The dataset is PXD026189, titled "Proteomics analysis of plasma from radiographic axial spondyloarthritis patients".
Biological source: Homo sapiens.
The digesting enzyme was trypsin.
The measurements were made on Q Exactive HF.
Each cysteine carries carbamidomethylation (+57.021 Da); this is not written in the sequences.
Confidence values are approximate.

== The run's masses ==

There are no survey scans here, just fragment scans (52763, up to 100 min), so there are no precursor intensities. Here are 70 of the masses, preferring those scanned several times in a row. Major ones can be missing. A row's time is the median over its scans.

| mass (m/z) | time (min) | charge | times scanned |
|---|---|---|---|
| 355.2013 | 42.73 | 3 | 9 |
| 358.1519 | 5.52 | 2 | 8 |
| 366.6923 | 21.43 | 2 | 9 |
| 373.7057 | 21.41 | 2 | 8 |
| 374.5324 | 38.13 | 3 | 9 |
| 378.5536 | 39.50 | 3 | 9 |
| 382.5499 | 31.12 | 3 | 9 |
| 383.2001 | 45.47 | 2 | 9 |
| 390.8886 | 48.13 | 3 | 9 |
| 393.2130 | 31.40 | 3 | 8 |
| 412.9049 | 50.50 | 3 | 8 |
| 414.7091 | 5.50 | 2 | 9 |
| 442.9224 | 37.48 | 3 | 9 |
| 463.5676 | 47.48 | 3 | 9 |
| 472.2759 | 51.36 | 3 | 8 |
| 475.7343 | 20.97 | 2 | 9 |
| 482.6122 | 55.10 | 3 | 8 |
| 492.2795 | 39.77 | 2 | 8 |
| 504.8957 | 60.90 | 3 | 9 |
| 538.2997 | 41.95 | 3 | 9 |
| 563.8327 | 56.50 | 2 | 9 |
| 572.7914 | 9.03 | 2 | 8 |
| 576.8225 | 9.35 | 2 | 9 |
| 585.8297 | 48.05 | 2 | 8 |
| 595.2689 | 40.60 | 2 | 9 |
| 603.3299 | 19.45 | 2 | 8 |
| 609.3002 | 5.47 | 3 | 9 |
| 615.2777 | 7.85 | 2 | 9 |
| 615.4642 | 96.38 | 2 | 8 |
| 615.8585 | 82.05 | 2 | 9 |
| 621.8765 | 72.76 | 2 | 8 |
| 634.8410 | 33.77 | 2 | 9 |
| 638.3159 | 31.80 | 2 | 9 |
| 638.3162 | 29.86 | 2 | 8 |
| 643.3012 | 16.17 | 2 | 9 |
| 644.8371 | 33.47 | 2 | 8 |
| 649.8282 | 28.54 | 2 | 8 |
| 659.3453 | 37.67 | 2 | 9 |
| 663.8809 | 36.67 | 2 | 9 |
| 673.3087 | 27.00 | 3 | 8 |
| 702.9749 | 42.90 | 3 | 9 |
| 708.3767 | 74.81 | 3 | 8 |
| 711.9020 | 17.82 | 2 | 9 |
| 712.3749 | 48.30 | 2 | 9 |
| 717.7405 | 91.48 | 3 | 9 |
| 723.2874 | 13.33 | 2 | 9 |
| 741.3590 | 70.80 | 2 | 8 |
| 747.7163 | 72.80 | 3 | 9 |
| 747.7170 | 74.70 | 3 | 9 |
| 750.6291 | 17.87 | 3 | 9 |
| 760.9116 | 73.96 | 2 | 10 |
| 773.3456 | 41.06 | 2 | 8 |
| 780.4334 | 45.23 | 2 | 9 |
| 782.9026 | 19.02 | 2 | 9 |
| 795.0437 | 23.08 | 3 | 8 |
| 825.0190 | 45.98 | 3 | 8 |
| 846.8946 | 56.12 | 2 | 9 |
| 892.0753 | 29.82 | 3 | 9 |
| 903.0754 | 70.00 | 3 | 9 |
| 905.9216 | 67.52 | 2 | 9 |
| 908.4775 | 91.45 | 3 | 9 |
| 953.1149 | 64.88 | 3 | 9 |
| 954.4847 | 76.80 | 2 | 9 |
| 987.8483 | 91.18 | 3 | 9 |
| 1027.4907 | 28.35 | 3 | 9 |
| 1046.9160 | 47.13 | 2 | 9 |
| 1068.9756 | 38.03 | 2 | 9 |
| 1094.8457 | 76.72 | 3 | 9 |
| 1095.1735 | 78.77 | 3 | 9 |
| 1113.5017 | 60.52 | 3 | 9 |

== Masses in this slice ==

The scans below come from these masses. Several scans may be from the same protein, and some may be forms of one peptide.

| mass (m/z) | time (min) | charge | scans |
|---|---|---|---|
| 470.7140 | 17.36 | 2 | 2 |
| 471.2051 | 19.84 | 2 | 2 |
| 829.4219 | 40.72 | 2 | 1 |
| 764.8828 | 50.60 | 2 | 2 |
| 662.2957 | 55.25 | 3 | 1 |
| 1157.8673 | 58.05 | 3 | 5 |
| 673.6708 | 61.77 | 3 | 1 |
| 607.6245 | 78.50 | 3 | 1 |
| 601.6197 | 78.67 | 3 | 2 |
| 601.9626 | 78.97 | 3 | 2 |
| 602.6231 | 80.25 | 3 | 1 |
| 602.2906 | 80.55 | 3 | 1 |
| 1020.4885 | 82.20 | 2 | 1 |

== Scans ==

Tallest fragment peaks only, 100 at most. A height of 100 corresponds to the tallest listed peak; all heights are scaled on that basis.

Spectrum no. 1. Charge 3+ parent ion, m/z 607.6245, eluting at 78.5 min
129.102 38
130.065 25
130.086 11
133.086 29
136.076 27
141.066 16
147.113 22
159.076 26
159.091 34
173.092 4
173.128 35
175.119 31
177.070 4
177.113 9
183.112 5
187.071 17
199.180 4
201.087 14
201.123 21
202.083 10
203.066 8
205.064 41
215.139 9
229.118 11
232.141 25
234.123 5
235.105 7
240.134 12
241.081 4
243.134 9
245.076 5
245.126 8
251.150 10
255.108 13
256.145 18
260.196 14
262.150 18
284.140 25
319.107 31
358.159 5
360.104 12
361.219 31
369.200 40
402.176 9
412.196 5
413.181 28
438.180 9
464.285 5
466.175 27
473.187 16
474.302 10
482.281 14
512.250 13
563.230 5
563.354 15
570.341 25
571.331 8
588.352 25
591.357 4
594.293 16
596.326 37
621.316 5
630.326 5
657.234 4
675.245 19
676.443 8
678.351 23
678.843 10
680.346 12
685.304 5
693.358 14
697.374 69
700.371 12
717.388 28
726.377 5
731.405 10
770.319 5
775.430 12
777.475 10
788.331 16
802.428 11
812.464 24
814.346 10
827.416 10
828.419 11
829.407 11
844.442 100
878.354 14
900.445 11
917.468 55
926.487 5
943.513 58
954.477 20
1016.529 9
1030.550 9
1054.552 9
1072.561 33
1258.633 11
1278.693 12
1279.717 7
First choice: M(+15.99)GNFPWQ(+0.98)VFTNIHGR
Estimated probability: 99%
Fragment matches: 141.066 [b2-64] | 159.091 [imm. W] | 175.119 [y1] | 177.070 [a2] | 205.064 [b2] | 232.141 [y2] | 255.108 [b3-64] | 319.107 [b3] | 369.200 [y3] | 402.176 [b4-64] | 413.181 [int(PWQ(+0.98))] | 438.180 [a4] | 466.175 [b4] | 482.281 [y4] | 512.250 [int(PWQ(+0.98)V)] | 563.230 [b5] | 596.326 [y5] | 678.351 [y11^2] | 680.346 [y6-17] | 697.374 [y6] | 827.416 [y7-17] | 844.442 [y7] | 878.354 [b7] | 926.487 [y8-17] | 943.513 [y8] | 1054.552 [y9-18] | 1072.561 [y9] | 1258.633 [y10]

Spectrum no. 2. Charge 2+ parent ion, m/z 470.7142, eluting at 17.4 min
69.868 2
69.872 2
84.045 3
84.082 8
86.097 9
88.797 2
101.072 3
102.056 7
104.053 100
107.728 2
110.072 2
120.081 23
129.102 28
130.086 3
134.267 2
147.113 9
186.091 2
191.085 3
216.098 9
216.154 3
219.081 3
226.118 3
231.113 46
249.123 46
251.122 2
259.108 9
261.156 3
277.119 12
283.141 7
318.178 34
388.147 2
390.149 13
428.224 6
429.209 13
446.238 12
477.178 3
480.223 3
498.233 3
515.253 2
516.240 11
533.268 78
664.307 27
First choice: EFMSQGNK
Estimated probability: 99%
Fragment matches: 84.045 [imm. E-18] | 84.082 [imm. K-17] | 101.072 [imm. Q] | 102.056 [a1] | 104.053 [imm. M] | 120.081 [imm. F] | 129.102 [y1-18] | 130.086 [y1-17] | 147.113 [y1] | 191.085 [int(MS-28)] | 216.098 [int(SQ)] | 219.081 [int(MS)] | 249.123 [a2] | 259.108 [b2-18] | 261.156 [y2] | 277.119 [b2] | 318.178 [y3] | 390.149 [b3-18] | 428.224 [y4-18] | 429.209 [y4-17] | 446.238 [y4] | 477.178 [b4-18] | 515.253 [y5-18] | 516.240 [y5-17] | 533.268 [y5] | 664.307 [y6]

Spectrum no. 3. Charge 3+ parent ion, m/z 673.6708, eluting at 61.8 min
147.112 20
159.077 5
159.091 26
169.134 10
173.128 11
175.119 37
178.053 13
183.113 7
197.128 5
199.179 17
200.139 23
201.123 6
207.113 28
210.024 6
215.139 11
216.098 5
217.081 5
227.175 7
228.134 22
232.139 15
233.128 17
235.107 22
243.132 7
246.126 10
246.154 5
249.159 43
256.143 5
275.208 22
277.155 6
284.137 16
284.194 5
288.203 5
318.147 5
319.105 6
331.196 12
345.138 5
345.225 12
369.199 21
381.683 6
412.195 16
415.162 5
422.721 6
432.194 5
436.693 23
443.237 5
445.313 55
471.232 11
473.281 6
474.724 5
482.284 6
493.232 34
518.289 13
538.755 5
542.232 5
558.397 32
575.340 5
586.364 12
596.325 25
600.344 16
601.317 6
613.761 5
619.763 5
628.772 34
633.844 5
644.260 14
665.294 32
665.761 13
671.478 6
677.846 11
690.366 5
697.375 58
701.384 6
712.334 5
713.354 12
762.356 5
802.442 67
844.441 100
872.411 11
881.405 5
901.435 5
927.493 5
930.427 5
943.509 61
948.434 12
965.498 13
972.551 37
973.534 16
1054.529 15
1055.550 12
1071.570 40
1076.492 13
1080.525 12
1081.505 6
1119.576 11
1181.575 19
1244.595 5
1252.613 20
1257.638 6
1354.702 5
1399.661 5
Relative to scan 1, this peptide measures about 198.14 Da heavier. The peaks in common include that scan's y1, y2, y3, y4, y5, y6, y7 and y8. Shifted by that mass: scan 1's b7 to 1076.492 (b9 here).
First choice: AKM(+15.99)GNFPWQVFTNIHGR
Estimated probability: 99%
Fragment matches: 159.091 [imm. W] | 175.119 [y1] | 183.113 [b2-17] | 200.139 [b2] | 232.139 [y2] | 233.128 [y4-17^2] | 319.105 [int(M(+15.99)GN)] | 369.199 [y3] | 381.683 [b7^2] | 412.195 [int(PWQ)] | 422.721 [y7^2] | 474.724 [b8^2] | 482.284 [y4] | 538.755 [b9^2] | 596.325 [y5] | 677.846 [y11^2] | 697.375 [y6] | 712.334 [b12^2] | 762.356 [b7] | 844.441 [y7] | 901.435 [y15-18^2] | 930.427 [b8-18] | 943.509 [y8] | 948.434 [b8] | 1054.529 [y9-17] | 1071.570 [y9] | 1076.492 [b9] | 1257.638 [y10] | 1354.702 [y11]

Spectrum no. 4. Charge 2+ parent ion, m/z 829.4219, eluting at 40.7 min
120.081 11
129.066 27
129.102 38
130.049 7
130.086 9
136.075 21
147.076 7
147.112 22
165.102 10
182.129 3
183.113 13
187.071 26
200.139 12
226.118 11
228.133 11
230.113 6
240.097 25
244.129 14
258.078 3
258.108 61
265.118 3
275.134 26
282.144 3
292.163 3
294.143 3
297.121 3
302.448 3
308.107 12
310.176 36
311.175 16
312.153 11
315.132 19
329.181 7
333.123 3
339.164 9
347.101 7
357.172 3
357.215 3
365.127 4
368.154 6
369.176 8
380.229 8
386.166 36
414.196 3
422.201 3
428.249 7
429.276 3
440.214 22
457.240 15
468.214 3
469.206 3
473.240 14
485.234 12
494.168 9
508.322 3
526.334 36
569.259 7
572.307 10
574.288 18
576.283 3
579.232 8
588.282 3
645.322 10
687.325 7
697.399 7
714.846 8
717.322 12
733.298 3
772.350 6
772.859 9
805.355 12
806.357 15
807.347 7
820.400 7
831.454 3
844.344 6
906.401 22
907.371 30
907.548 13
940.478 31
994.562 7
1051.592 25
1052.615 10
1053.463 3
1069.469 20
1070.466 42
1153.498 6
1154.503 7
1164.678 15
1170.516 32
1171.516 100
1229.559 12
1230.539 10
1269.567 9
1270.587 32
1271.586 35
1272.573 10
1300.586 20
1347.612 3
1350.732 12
First choice: FCGQ(+0.98)LGSPLGNPPGKK
Estimated probability: 90%
Fragment matches: 120.081 [imm. F] | 129.102 [y1-18] | 130.086 [y1-17] | 147.112 [y1] | 308.107 [b2] | 365.127 [b3] | 429.276 [y4] | 494.168 [b4] | 526.334 [y5] | 697.399 [y7] | 733.298 [b7-18] | 907.548 [y9] | 994.562 [y10] | 1051.592 [y11] | 1164.678 [y12] | 1229.559 [b12] | 1350.732 [y14]

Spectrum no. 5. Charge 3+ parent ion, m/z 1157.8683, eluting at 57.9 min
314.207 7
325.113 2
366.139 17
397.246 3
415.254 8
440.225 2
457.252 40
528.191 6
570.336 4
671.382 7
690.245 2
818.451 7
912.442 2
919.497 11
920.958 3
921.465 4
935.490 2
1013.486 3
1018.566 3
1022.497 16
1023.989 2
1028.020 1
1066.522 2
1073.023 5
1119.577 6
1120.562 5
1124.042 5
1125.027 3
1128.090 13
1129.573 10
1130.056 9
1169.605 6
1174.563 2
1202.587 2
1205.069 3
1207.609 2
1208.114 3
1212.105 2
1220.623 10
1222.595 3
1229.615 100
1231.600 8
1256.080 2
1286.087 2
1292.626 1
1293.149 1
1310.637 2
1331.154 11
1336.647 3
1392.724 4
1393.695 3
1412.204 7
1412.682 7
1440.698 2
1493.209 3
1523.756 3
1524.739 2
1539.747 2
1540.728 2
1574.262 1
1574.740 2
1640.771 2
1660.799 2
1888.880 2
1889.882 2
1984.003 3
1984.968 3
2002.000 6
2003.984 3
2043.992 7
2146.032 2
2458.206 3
First choice: unassigned

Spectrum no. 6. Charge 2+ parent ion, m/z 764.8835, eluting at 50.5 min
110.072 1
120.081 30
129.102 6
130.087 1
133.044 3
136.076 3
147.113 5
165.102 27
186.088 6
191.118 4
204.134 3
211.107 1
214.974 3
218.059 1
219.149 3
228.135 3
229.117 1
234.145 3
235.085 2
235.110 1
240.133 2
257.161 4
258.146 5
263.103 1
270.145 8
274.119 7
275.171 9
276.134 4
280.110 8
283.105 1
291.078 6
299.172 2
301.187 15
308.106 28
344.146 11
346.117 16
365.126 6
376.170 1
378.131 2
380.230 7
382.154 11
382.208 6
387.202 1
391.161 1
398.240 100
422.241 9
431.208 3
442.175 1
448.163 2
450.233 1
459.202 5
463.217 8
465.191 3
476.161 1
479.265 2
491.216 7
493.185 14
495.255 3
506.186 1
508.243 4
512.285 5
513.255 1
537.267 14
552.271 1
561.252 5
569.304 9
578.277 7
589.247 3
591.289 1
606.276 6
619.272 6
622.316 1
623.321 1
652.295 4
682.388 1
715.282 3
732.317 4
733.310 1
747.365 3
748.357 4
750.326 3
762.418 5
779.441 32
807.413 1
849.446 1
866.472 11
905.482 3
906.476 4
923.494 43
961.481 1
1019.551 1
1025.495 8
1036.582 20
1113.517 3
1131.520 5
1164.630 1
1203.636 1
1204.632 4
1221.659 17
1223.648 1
Compared with scan 4, the neutral mass is about 129.08 Da lighter. Shared peaks include that scan's b2, b3 and y1. Moved by the same mass: scan 4's y14 to 1221.659 (y13 here).
First choice: FCGQLGSPLGNPPGK
Estimated probability: 99%
Fragment matches: 120.081 [imm. F] | 129.102 [y1-18] | 130.087 [y1-17] | 133.044 [imm. C(cam)] | 147.113 [y1] | 186.088 [int(GQ)] | 204.134 [y2] | 218.059 [int(CG)] | 240.133 [int(LGS-18)] | 258.146 [int(LGS)] | 280.110 [a2] | 299.172 [int(GQL)] | 301.187 [y3] | 308.106 [b2] | 346.117 [int(CGQ)] | 365.126 [b3] | 380.230 [y4-18] | 382.208 [int(PLGN)] | 398.240 [y4] | 459.202 [int(CGQL)] | 465.191 [a4] | 476.161 [b4-17] | 479.265 [int(PLGNP)] | 493.185 [b4] | 495.255 [y5-17] | 512.285 [y5] | 569.304 [y6] | 578.277 [a5] | 589.247 [b5-17] | 606.276 [b5] | 682.388 [y7] | 732.317 [b7-18] | 750.326 [b7] | 762.418 [y8-17] | 779.441 [y8] | 849.446 [y9-17] | 866.472 [y9] | 905.482 [y10-18] | 906.476 [y10-17] | 923.494 [y10] | 1019.551 [y11-17] | 1036.582 [y11] | 1113.517 [b11-18] | 1131.520 [b11] | 1164.630 [y12] | 1203.636 [y13-18] | 1204.632 [y13-17] | 1221.659 [y13]

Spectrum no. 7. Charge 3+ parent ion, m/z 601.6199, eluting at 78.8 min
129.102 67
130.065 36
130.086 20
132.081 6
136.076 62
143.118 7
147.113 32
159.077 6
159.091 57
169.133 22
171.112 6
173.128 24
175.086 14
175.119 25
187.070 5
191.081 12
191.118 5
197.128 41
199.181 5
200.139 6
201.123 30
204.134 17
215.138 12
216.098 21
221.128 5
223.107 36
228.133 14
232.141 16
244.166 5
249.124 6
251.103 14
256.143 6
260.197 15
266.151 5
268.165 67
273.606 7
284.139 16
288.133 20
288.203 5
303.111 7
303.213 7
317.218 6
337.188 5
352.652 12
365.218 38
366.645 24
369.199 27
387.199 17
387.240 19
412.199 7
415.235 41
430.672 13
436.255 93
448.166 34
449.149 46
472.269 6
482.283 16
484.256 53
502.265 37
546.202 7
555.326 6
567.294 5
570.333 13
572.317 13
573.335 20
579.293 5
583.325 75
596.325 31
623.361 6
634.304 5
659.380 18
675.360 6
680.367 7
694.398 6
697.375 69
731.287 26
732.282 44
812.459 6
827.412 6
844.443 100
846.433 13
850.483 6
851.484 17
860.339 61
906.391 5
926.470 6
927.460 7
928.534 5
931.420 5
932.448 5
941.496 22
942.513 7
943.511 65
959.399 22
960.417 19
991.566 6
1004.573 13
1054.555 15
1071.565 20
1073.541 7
Against scan 1, this peptide measures about 18.01 Da lighter. Shared peaks include that scan's y1, y2, y3, y4, y5, y6, y7 and y8. Moved by the same mass: scan 1's b7 to 860.339.
First choice: M(+15.99)GN(-17.03)FPWQVFTNIHGR
Estimated probability: 70%
Fragment matches: 159.091 [imm. W] | 175.119 [y1] | 232.141 [y2] | 369.199 [y3] | 412.199 [int(PWQ)] | 449.149 [b4] | 482.283 [y4] | 546.202 [b5] | 596.325 [y5] | 697.375 [y6] | 732.282 [b6] | 827.412 [y7-17] | 844.443 [y7] | 860.339 [b7] | 931.420 [a8] | 943.511 [y8] | 959.399 [b8] | 1071.565 [y9]

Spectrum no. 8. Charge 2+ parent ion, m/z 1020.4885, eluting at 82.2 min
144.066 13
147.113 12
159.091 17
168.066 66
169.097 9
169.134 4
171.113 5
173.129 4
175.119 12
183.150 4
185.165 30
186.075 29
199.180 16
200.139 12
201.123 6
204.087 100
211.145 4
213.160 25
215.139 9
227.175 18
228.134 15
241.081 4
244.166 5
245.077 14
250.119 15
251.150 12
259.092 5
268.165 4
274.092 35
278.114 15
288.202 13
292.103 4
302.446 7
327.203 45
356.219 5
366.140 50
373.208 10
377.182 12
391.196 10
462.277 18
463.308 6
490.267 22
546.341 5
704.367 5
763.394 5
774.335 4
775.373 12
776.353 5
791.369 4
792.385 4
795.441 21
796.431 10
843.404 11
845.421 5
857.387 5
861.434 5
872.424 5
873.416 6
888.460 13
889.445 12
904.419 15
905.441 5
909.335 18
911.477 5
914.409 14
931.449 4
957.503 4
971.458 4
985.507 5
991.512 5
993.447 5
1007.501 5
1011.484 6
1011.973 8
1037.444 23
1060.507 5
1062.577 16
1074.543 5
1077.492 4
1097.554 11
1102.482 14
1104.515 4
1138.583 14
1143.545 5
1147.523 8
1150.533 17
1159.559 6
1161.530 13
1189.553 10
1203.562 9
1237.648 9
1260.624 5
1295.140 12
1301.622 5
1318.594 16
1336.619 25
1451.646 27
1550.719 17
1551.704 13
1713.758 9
First choice: VLNYVDWIKKEMEEED
Estimated probability: 99%
Fragment matches: 159.091 [imm. W] | 185.165 [a2] | 213.160 [b2] | 245.077 [y2-18] | 327.203 [b3] | 377.182 [int(NYV)] | 391.196 [int(LNY)] | 490.267 [b4] | 704.367 [b6] | 857.387 [y13^2] | 872.424 [b7-18] | 873.416 [b7-17] | 889.445 [b14^2] | 909.335 [y7] | 914.409 [y14^2] | 985.507 [b8-18] | 1011.484 [prec-18^2] | 1011.973 [prec-17^2] | 1037.444 [y8] | 1150.533 [y9] | 1318.594 [y10-18] | 1336.619 [y10] | 1451.646 [y11] | 1550.719 [y12] | 1713.758 [y13]

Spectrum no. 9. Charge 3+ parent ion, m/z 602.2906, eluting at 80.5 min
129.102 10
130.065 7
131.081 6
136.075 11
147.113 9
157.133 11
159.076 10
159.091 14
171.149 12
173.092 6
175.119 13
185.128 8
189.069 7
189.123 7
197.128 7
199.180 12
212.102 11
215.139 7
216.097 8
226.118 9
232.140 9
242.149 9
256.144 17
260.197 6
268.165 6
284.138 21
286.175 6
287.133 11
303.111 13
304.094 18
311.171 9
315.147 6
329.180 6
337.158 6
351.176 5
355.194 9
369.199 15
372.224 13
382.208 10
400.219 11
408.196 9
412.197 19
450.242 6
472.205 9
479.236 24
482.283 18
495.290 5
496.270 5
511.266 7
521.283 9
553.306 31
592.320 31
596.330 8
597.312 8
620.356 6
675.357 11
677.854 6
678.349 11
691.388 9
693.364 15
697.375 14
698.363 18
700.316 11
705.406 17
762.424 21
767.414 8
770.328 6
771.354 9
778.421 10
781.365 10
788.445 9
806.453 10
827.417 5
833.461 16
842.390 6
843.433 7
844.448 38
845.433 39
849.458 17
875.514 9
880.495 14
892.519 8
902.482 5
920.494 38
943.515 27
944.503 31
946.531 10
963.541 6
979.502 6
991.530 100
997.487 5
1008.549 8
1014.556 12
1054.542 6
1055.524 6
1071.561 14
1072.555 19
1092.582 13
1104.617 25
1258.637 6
Against scan 1, this peptide measures about 16.00 Da lighter. The peaks in common include scan 1's y1, y2, y3, y4, y9, y10 and y11^2. Moved by the same mass: that scan's b2 to 189.069, b3 to 303.111.
First choice: MGNFPWQVFTN(+0.98)IHGR
Estimated probability: 50%
Lower-ranked matches: MGNFPWQ(+0.98)VFTNIHGR (35%)
Fragment matches (top candidate): 159.091 [imm. W] | 175.119 [y1] | 189.069 [b2] | 232.140 [y2] | 303.111 [b3] | 369.199 [y3] | 482.283 [y4] | 597.312 [y5] | 678.349 [y11^2] | 698.363 [y6] | 827.417 [y7-18] | 845.433 [y7] | 944.503 [y8] | 1054.542 [y9-18] | 1055.524 [y9-17] | 1072.555 [y9] | 1258.637 [y10]

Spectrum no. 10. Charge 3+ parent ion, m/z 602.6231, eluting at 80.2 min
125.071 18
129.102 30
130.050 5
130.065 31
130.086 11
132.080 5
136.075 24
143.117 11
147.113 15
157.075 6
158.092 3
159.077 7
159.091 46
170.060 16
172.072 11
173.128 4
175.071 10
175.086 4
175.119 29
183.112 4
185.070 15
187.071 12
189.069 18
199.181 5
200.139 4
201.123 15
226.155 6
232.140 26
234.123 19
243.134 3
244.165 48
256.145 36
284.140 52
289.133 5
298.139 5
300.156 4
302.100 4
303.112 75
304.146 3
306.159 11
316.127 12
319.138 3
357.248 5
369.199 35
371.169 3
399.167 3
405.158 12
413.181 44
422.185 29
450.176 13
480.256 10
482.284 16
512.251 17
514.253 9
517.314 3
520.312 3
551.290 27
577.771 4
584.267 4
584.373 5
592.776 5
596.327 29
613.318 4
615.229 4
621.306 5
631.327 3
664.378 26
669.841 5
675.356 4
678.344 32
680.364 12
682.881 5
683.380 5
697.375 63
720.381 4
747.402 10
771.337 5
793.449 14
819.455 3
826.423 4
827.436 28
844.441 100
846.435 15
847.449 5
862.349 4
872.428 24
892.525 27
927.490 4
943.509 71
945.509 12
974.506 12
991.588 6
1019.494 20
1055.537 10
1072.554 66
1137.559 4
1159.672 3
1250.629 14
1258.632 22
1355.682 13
First choice: MGNFPWQ(+0.98)VFTNIHGR picked at isotope +1
Estimated probability: 90%
Fragment matches: 158.092 [y1-17] | 159.091 [imm. W] | 172.072 [int(GN)] | 175.119 [y1] | 189.069 [b2] | 232.140 [y2] | 256.145 [int(PW-28)] | 284.140 [int(PW)] | 303.112 [b3] | 316.127 [int(WQ(+0.98))] | 319.138 [int(GNF)] | 369.199 [y3] | 413.181 [int(PWQ(+0.98))] | 422.185 [a4] | 450.176 [b4] | 482.284 [y4] | 512.251 [int(PWQ(+0.98)V)] | 596.327 [y5] | 621.306 [y10-17^2] | 678.344 [y11^2] | 697.375 [y6] | 826.423 [y7-18] | 844.441 [y7] | 862.349 [b7] | 943.509 [y8] | 1072.554 [y9] | 1258.632 [y10] | 1355.682 [y11]

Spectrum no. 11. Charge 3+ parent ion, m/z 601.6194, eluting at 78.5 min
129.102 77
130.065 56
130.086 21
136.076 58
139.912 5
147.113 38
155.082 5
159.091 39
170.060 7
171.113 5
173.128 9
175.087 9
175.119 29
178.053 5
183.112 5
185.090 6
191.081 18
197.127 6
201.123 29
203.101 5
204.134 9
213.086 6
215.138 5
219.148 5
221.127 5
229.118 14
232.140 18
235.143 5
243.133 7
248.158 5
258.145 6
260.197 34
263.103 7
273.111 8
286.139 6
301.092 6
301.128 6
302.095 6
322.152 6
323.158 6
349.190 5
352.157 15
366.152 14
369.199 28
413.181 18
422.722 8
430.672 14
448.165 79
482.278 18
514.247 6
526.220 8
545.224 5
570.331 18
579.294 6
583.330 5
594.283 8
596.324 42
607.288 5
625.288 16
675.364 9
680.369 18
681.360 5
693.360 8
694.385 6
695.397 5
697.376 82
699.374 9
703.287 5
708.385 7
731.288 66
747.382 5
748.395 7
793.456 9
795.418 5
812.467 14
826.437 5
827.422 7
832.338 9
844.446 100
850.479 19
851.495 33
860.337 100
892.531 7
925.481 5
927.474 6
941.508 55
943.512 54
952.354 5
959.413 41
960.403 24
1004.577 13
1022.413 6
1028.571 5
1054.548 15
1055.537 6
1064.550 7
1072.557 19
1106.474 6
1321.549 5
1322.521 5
Against scan 1, the neutral mass is about 18.02 Da lighter. Recurring here: scan 1's y1, y2, y3, y4, y5, y6, y7 and y8. Shifted by that mass: that scan's b7 to 860.337, y9 to 1054.548.
First choice: M(+15.99)GNFPWQ(-17.03)VFTNIHGR
Estimated probability: 60%
Lower-ranked matches: M(+15.99)GN(-17.03)FPWQVFTNIHGR (5%); MGNFPW(+15.99)Q(-17.03)VFTNIHGR (5%)
Fragment matches (top candidate): 159.091 [imm. W] | 175.119 [y1] | 232.140 [y2] | 301.092 [b3-18] | 349.190 [y6^2] | 369.199 [y3] | 422.722 [y7^2] | 448.165 [b4-18] | 482.278 [y4] | 545.224 [b5-18] | 579.294 [y5-17] | 596.324 [y5] | 697.376 [y6] | 731.288 [b6-18] | 826.437 [y7-18] | 827.422 [y7-17] | 832.338 [a7] | 844.446 [y7] | 860.337 [b7] | 943.512 [y8] | 959.413 [b8] | 1054.548 [y9] | 1106.474 [b9] | 1321.549 [b11]

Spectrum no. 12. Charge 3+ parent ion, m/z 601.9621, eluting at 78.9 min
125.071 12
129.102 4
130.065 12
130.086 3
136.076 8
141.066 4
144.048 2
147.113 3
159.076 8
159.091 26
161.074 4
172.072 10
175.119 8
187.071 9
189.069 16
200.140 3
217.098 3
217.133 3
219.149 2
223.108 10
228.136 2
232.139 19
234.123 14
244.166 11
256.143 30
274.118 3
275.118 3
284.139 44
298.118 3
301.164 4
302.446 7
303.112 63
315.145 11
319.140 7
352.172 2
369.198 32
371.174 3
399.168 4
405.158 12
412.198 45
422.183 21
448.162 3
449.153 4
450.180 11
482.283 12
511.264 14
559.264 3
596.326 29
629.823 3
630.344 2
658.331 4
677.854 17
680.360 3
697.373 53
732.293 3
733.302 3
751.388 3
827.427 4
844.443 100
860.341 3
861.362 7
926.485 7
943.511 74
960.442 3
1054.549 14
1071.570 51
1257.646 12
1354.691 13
Against scan 1, this peptide measures about 16.99 Da lighter. Shared peaks include that scan's y1, y2, y3, y4, y5, y6, y7 and y8. Moved by the same mass: that scan's b7 to 861.362.
First choice: MGNFPWQVFTNIHGR
Estimated probability: 99%
Fragment matches: 159.091 [imm. W] | 161.074 [a2] | 172.072 [int(GN)] | 175.119 [y1] | 189.069 [b2] | 200.140 [int(QV-28)] | 228.136 [int(QV)] | 232.139 [y2] | 256.143 [int(PW-28)] | 275.118 [a3] | 284.139 [int(PW)] | 303.112 [b3] | 315.145 [int(WQ)] | 319.140 [int(GNF)] | 352.172 [y3-17] | 369.198 [y3] | 412.198 [int(PWQ)] | 422.183 [a4] | 450.180 [b4] | 482.283 [y4] | 511.264 [int(PWQV)] | 559.264 [int(FPWQ)] | 596.326 [y5] | 658.331 [int(PWQVF)] | 677.854 [y11^2] | 697.373 [y6] | 751.388 [y12^2] | 844.443 [y7] | 861.362 [b7] | 926.485 [y8-17] | 943.511 [y8] | 960.442 [b8] | 1054.549 [y9-17] | 1071.570 [y9] | 1257.646 [y10] | 1354.691 [y11]

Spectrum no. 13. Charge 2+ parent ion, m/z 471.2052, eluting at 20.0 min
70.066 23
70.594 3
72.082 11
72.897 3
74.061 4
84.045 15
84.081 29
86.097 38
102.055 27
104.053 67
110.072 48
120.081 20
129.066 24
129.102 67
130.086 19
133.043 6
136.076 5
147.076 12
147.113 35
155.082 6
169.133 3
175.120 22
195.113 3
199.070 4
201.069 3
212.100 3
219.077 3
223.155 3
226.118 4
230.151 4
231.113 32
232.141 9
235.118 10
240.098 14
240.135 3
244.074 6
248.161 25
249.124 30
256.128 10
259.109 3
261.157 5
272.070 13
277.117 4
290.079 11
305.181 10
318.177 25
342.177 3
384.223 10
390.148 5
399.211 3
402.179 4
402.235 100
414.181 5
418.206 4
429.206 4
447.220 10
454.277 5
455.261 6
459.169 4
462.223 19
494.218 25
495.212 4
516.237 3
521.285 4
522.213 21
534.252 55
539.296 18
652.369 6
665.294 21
Compared with scan 2, this peptide measures about 0.98 Da heavier. The peaks in common include that scan's b2, y1, y2 and y3. Shifted by that mass: that scan's y4 to 447.220, y5 to 534.252, y6 to 665.294.
First choice: EFMSQ(+0.98)GNK
Estimated probability: 99%
Fragment matches: 84.045 [imm. E-18] | 84.081 [imm. K-17] | 102.055 [a1] | 104.053 [imm. M] | 120.081 [imm. F] | 129.102 [y1-18] | 130.086 [y1-17] | 147.113 [y1] | 249.124 [a2] | 259.109 [b2-18] | 261.157 [y2] | 277.117 [b2] | 318.177 [y3] | 390.148 [b3-18] | 447.220 [y4] | 516.237 [y5-18] | 534.252 [y5] | 665.294 [y6]

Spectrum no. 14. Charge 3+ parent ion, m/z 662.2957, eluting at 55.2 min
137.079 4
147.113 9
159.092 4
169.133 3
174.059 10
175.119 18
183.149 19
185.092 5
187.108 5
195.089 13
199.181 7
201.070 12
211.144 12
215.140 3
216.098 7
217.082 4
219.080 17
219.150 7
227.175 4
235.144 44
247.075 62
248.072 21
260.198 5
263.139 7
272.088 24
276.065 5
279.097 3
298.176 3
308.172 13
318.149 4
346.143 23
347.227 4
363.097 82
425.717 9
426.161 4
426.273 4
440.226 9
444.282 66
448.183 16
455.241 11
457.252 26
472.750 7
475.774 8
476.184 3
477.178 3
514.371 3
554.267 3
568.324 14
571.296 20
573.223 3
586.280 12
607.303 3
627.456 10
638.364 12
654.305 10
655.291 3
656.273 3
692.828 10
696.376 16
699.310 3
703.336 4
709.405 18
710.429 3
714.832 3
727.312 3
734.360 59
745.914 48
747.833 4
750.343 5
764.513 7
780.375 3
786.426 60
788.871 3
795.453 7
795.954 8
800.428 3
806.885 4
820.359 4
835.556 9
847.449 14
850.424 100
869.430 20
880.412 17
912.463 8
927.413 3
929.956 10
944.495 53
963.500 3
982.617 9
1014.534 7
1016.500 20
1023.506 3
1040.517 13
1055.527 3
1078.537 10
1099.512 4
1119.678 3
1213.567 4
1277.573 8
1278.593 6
First choice: MDVFSQNM(+15.99)FCAGHPSLK
Estimated probability: 99%
Fragment matches: 147.113 [y1] | 219.080 [a2] | 247.075 [b2] | 260.198 [y2] | 298.176 [int(PSL)] | 318.149 [a3] | 346.143 [b3] | 347.227 [y3] | 426.273 [y4-18] | 444.282 [y4] | 477.178 [int(SQNM(+15.99))] | 638.364 [y6] | 709.405 [y7] | 820.359 [y14^2] | 869.430 [y8] | 927.413 [y16^2] | 1016.500 [y9] | 1277.573 [y11]
Further peaks fit a co-eluting peptide: GHLFLQTDQPIYNPGQR [z=3] - 175.119 [y1] | 195.089 [b2] | 308.172 [b3] | 455.241 [b4] | 457.252 [y4] | 568.324 [b5] | 571.296 [y5] | 734.360 [y6] | 912.463 [b8] | 944.495 [y8] | 1040.517 [b9]

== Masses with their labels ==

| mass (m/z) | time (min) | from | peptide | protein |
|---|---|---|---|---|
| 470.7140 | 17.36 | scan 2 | EFMSQGNK | C1R |
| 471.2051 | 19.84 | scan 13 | EFMSQ(+0.98)GNK | C1R |
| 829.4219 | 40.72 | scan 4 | FCGQ(+0.98)LGSPLGNPPGKK | C1R |
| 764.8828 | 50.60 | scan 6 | FCGQLGSPLGNPPGK | C1R |
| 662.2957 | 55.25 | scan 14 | MDVFSQNM(+15.99)FCAGHPSLK | C1R |
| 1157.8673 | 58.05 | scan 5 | unknown | - |
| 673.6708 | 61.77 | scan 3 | AKM(+15.99)GNFPWQVFTNIHGR | C1R |
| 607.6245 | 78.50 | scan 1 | M(+15.99)GNFPWQ(+0.98)VFTNIHGR | C1R |
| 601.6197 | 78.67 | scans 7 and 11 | M(+15.99)GN(-17.03)FPWQVFTNIHGR (uncertain) | C1R, if the peptide is right |
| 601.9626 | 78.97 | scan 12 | MGNFPWQVFTNIHGR | C1R |
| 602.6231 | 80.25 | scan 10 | MGNFPWQ(+0.98)VFTNIHGR picked at isotope +1 | C1R |
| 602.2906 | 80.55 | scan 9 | MGNFPWQVFTN(+0.98)IHGR (site uncertain) | C1R |
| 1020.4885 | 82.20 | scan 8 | VLNYVDWIKKEMEEED | C1R |

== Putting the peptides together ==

- Scans 1, 2, 3, 4, 6, 8, 9, 10, 12, 13 and 14: 7 peptides of Complement C1r subcomponent (C1R, P00736). These scans cover residues 88-111, 470-486, 630-646 and 690-705 of its 705 residues. Scans 7 and 11 may belong here too.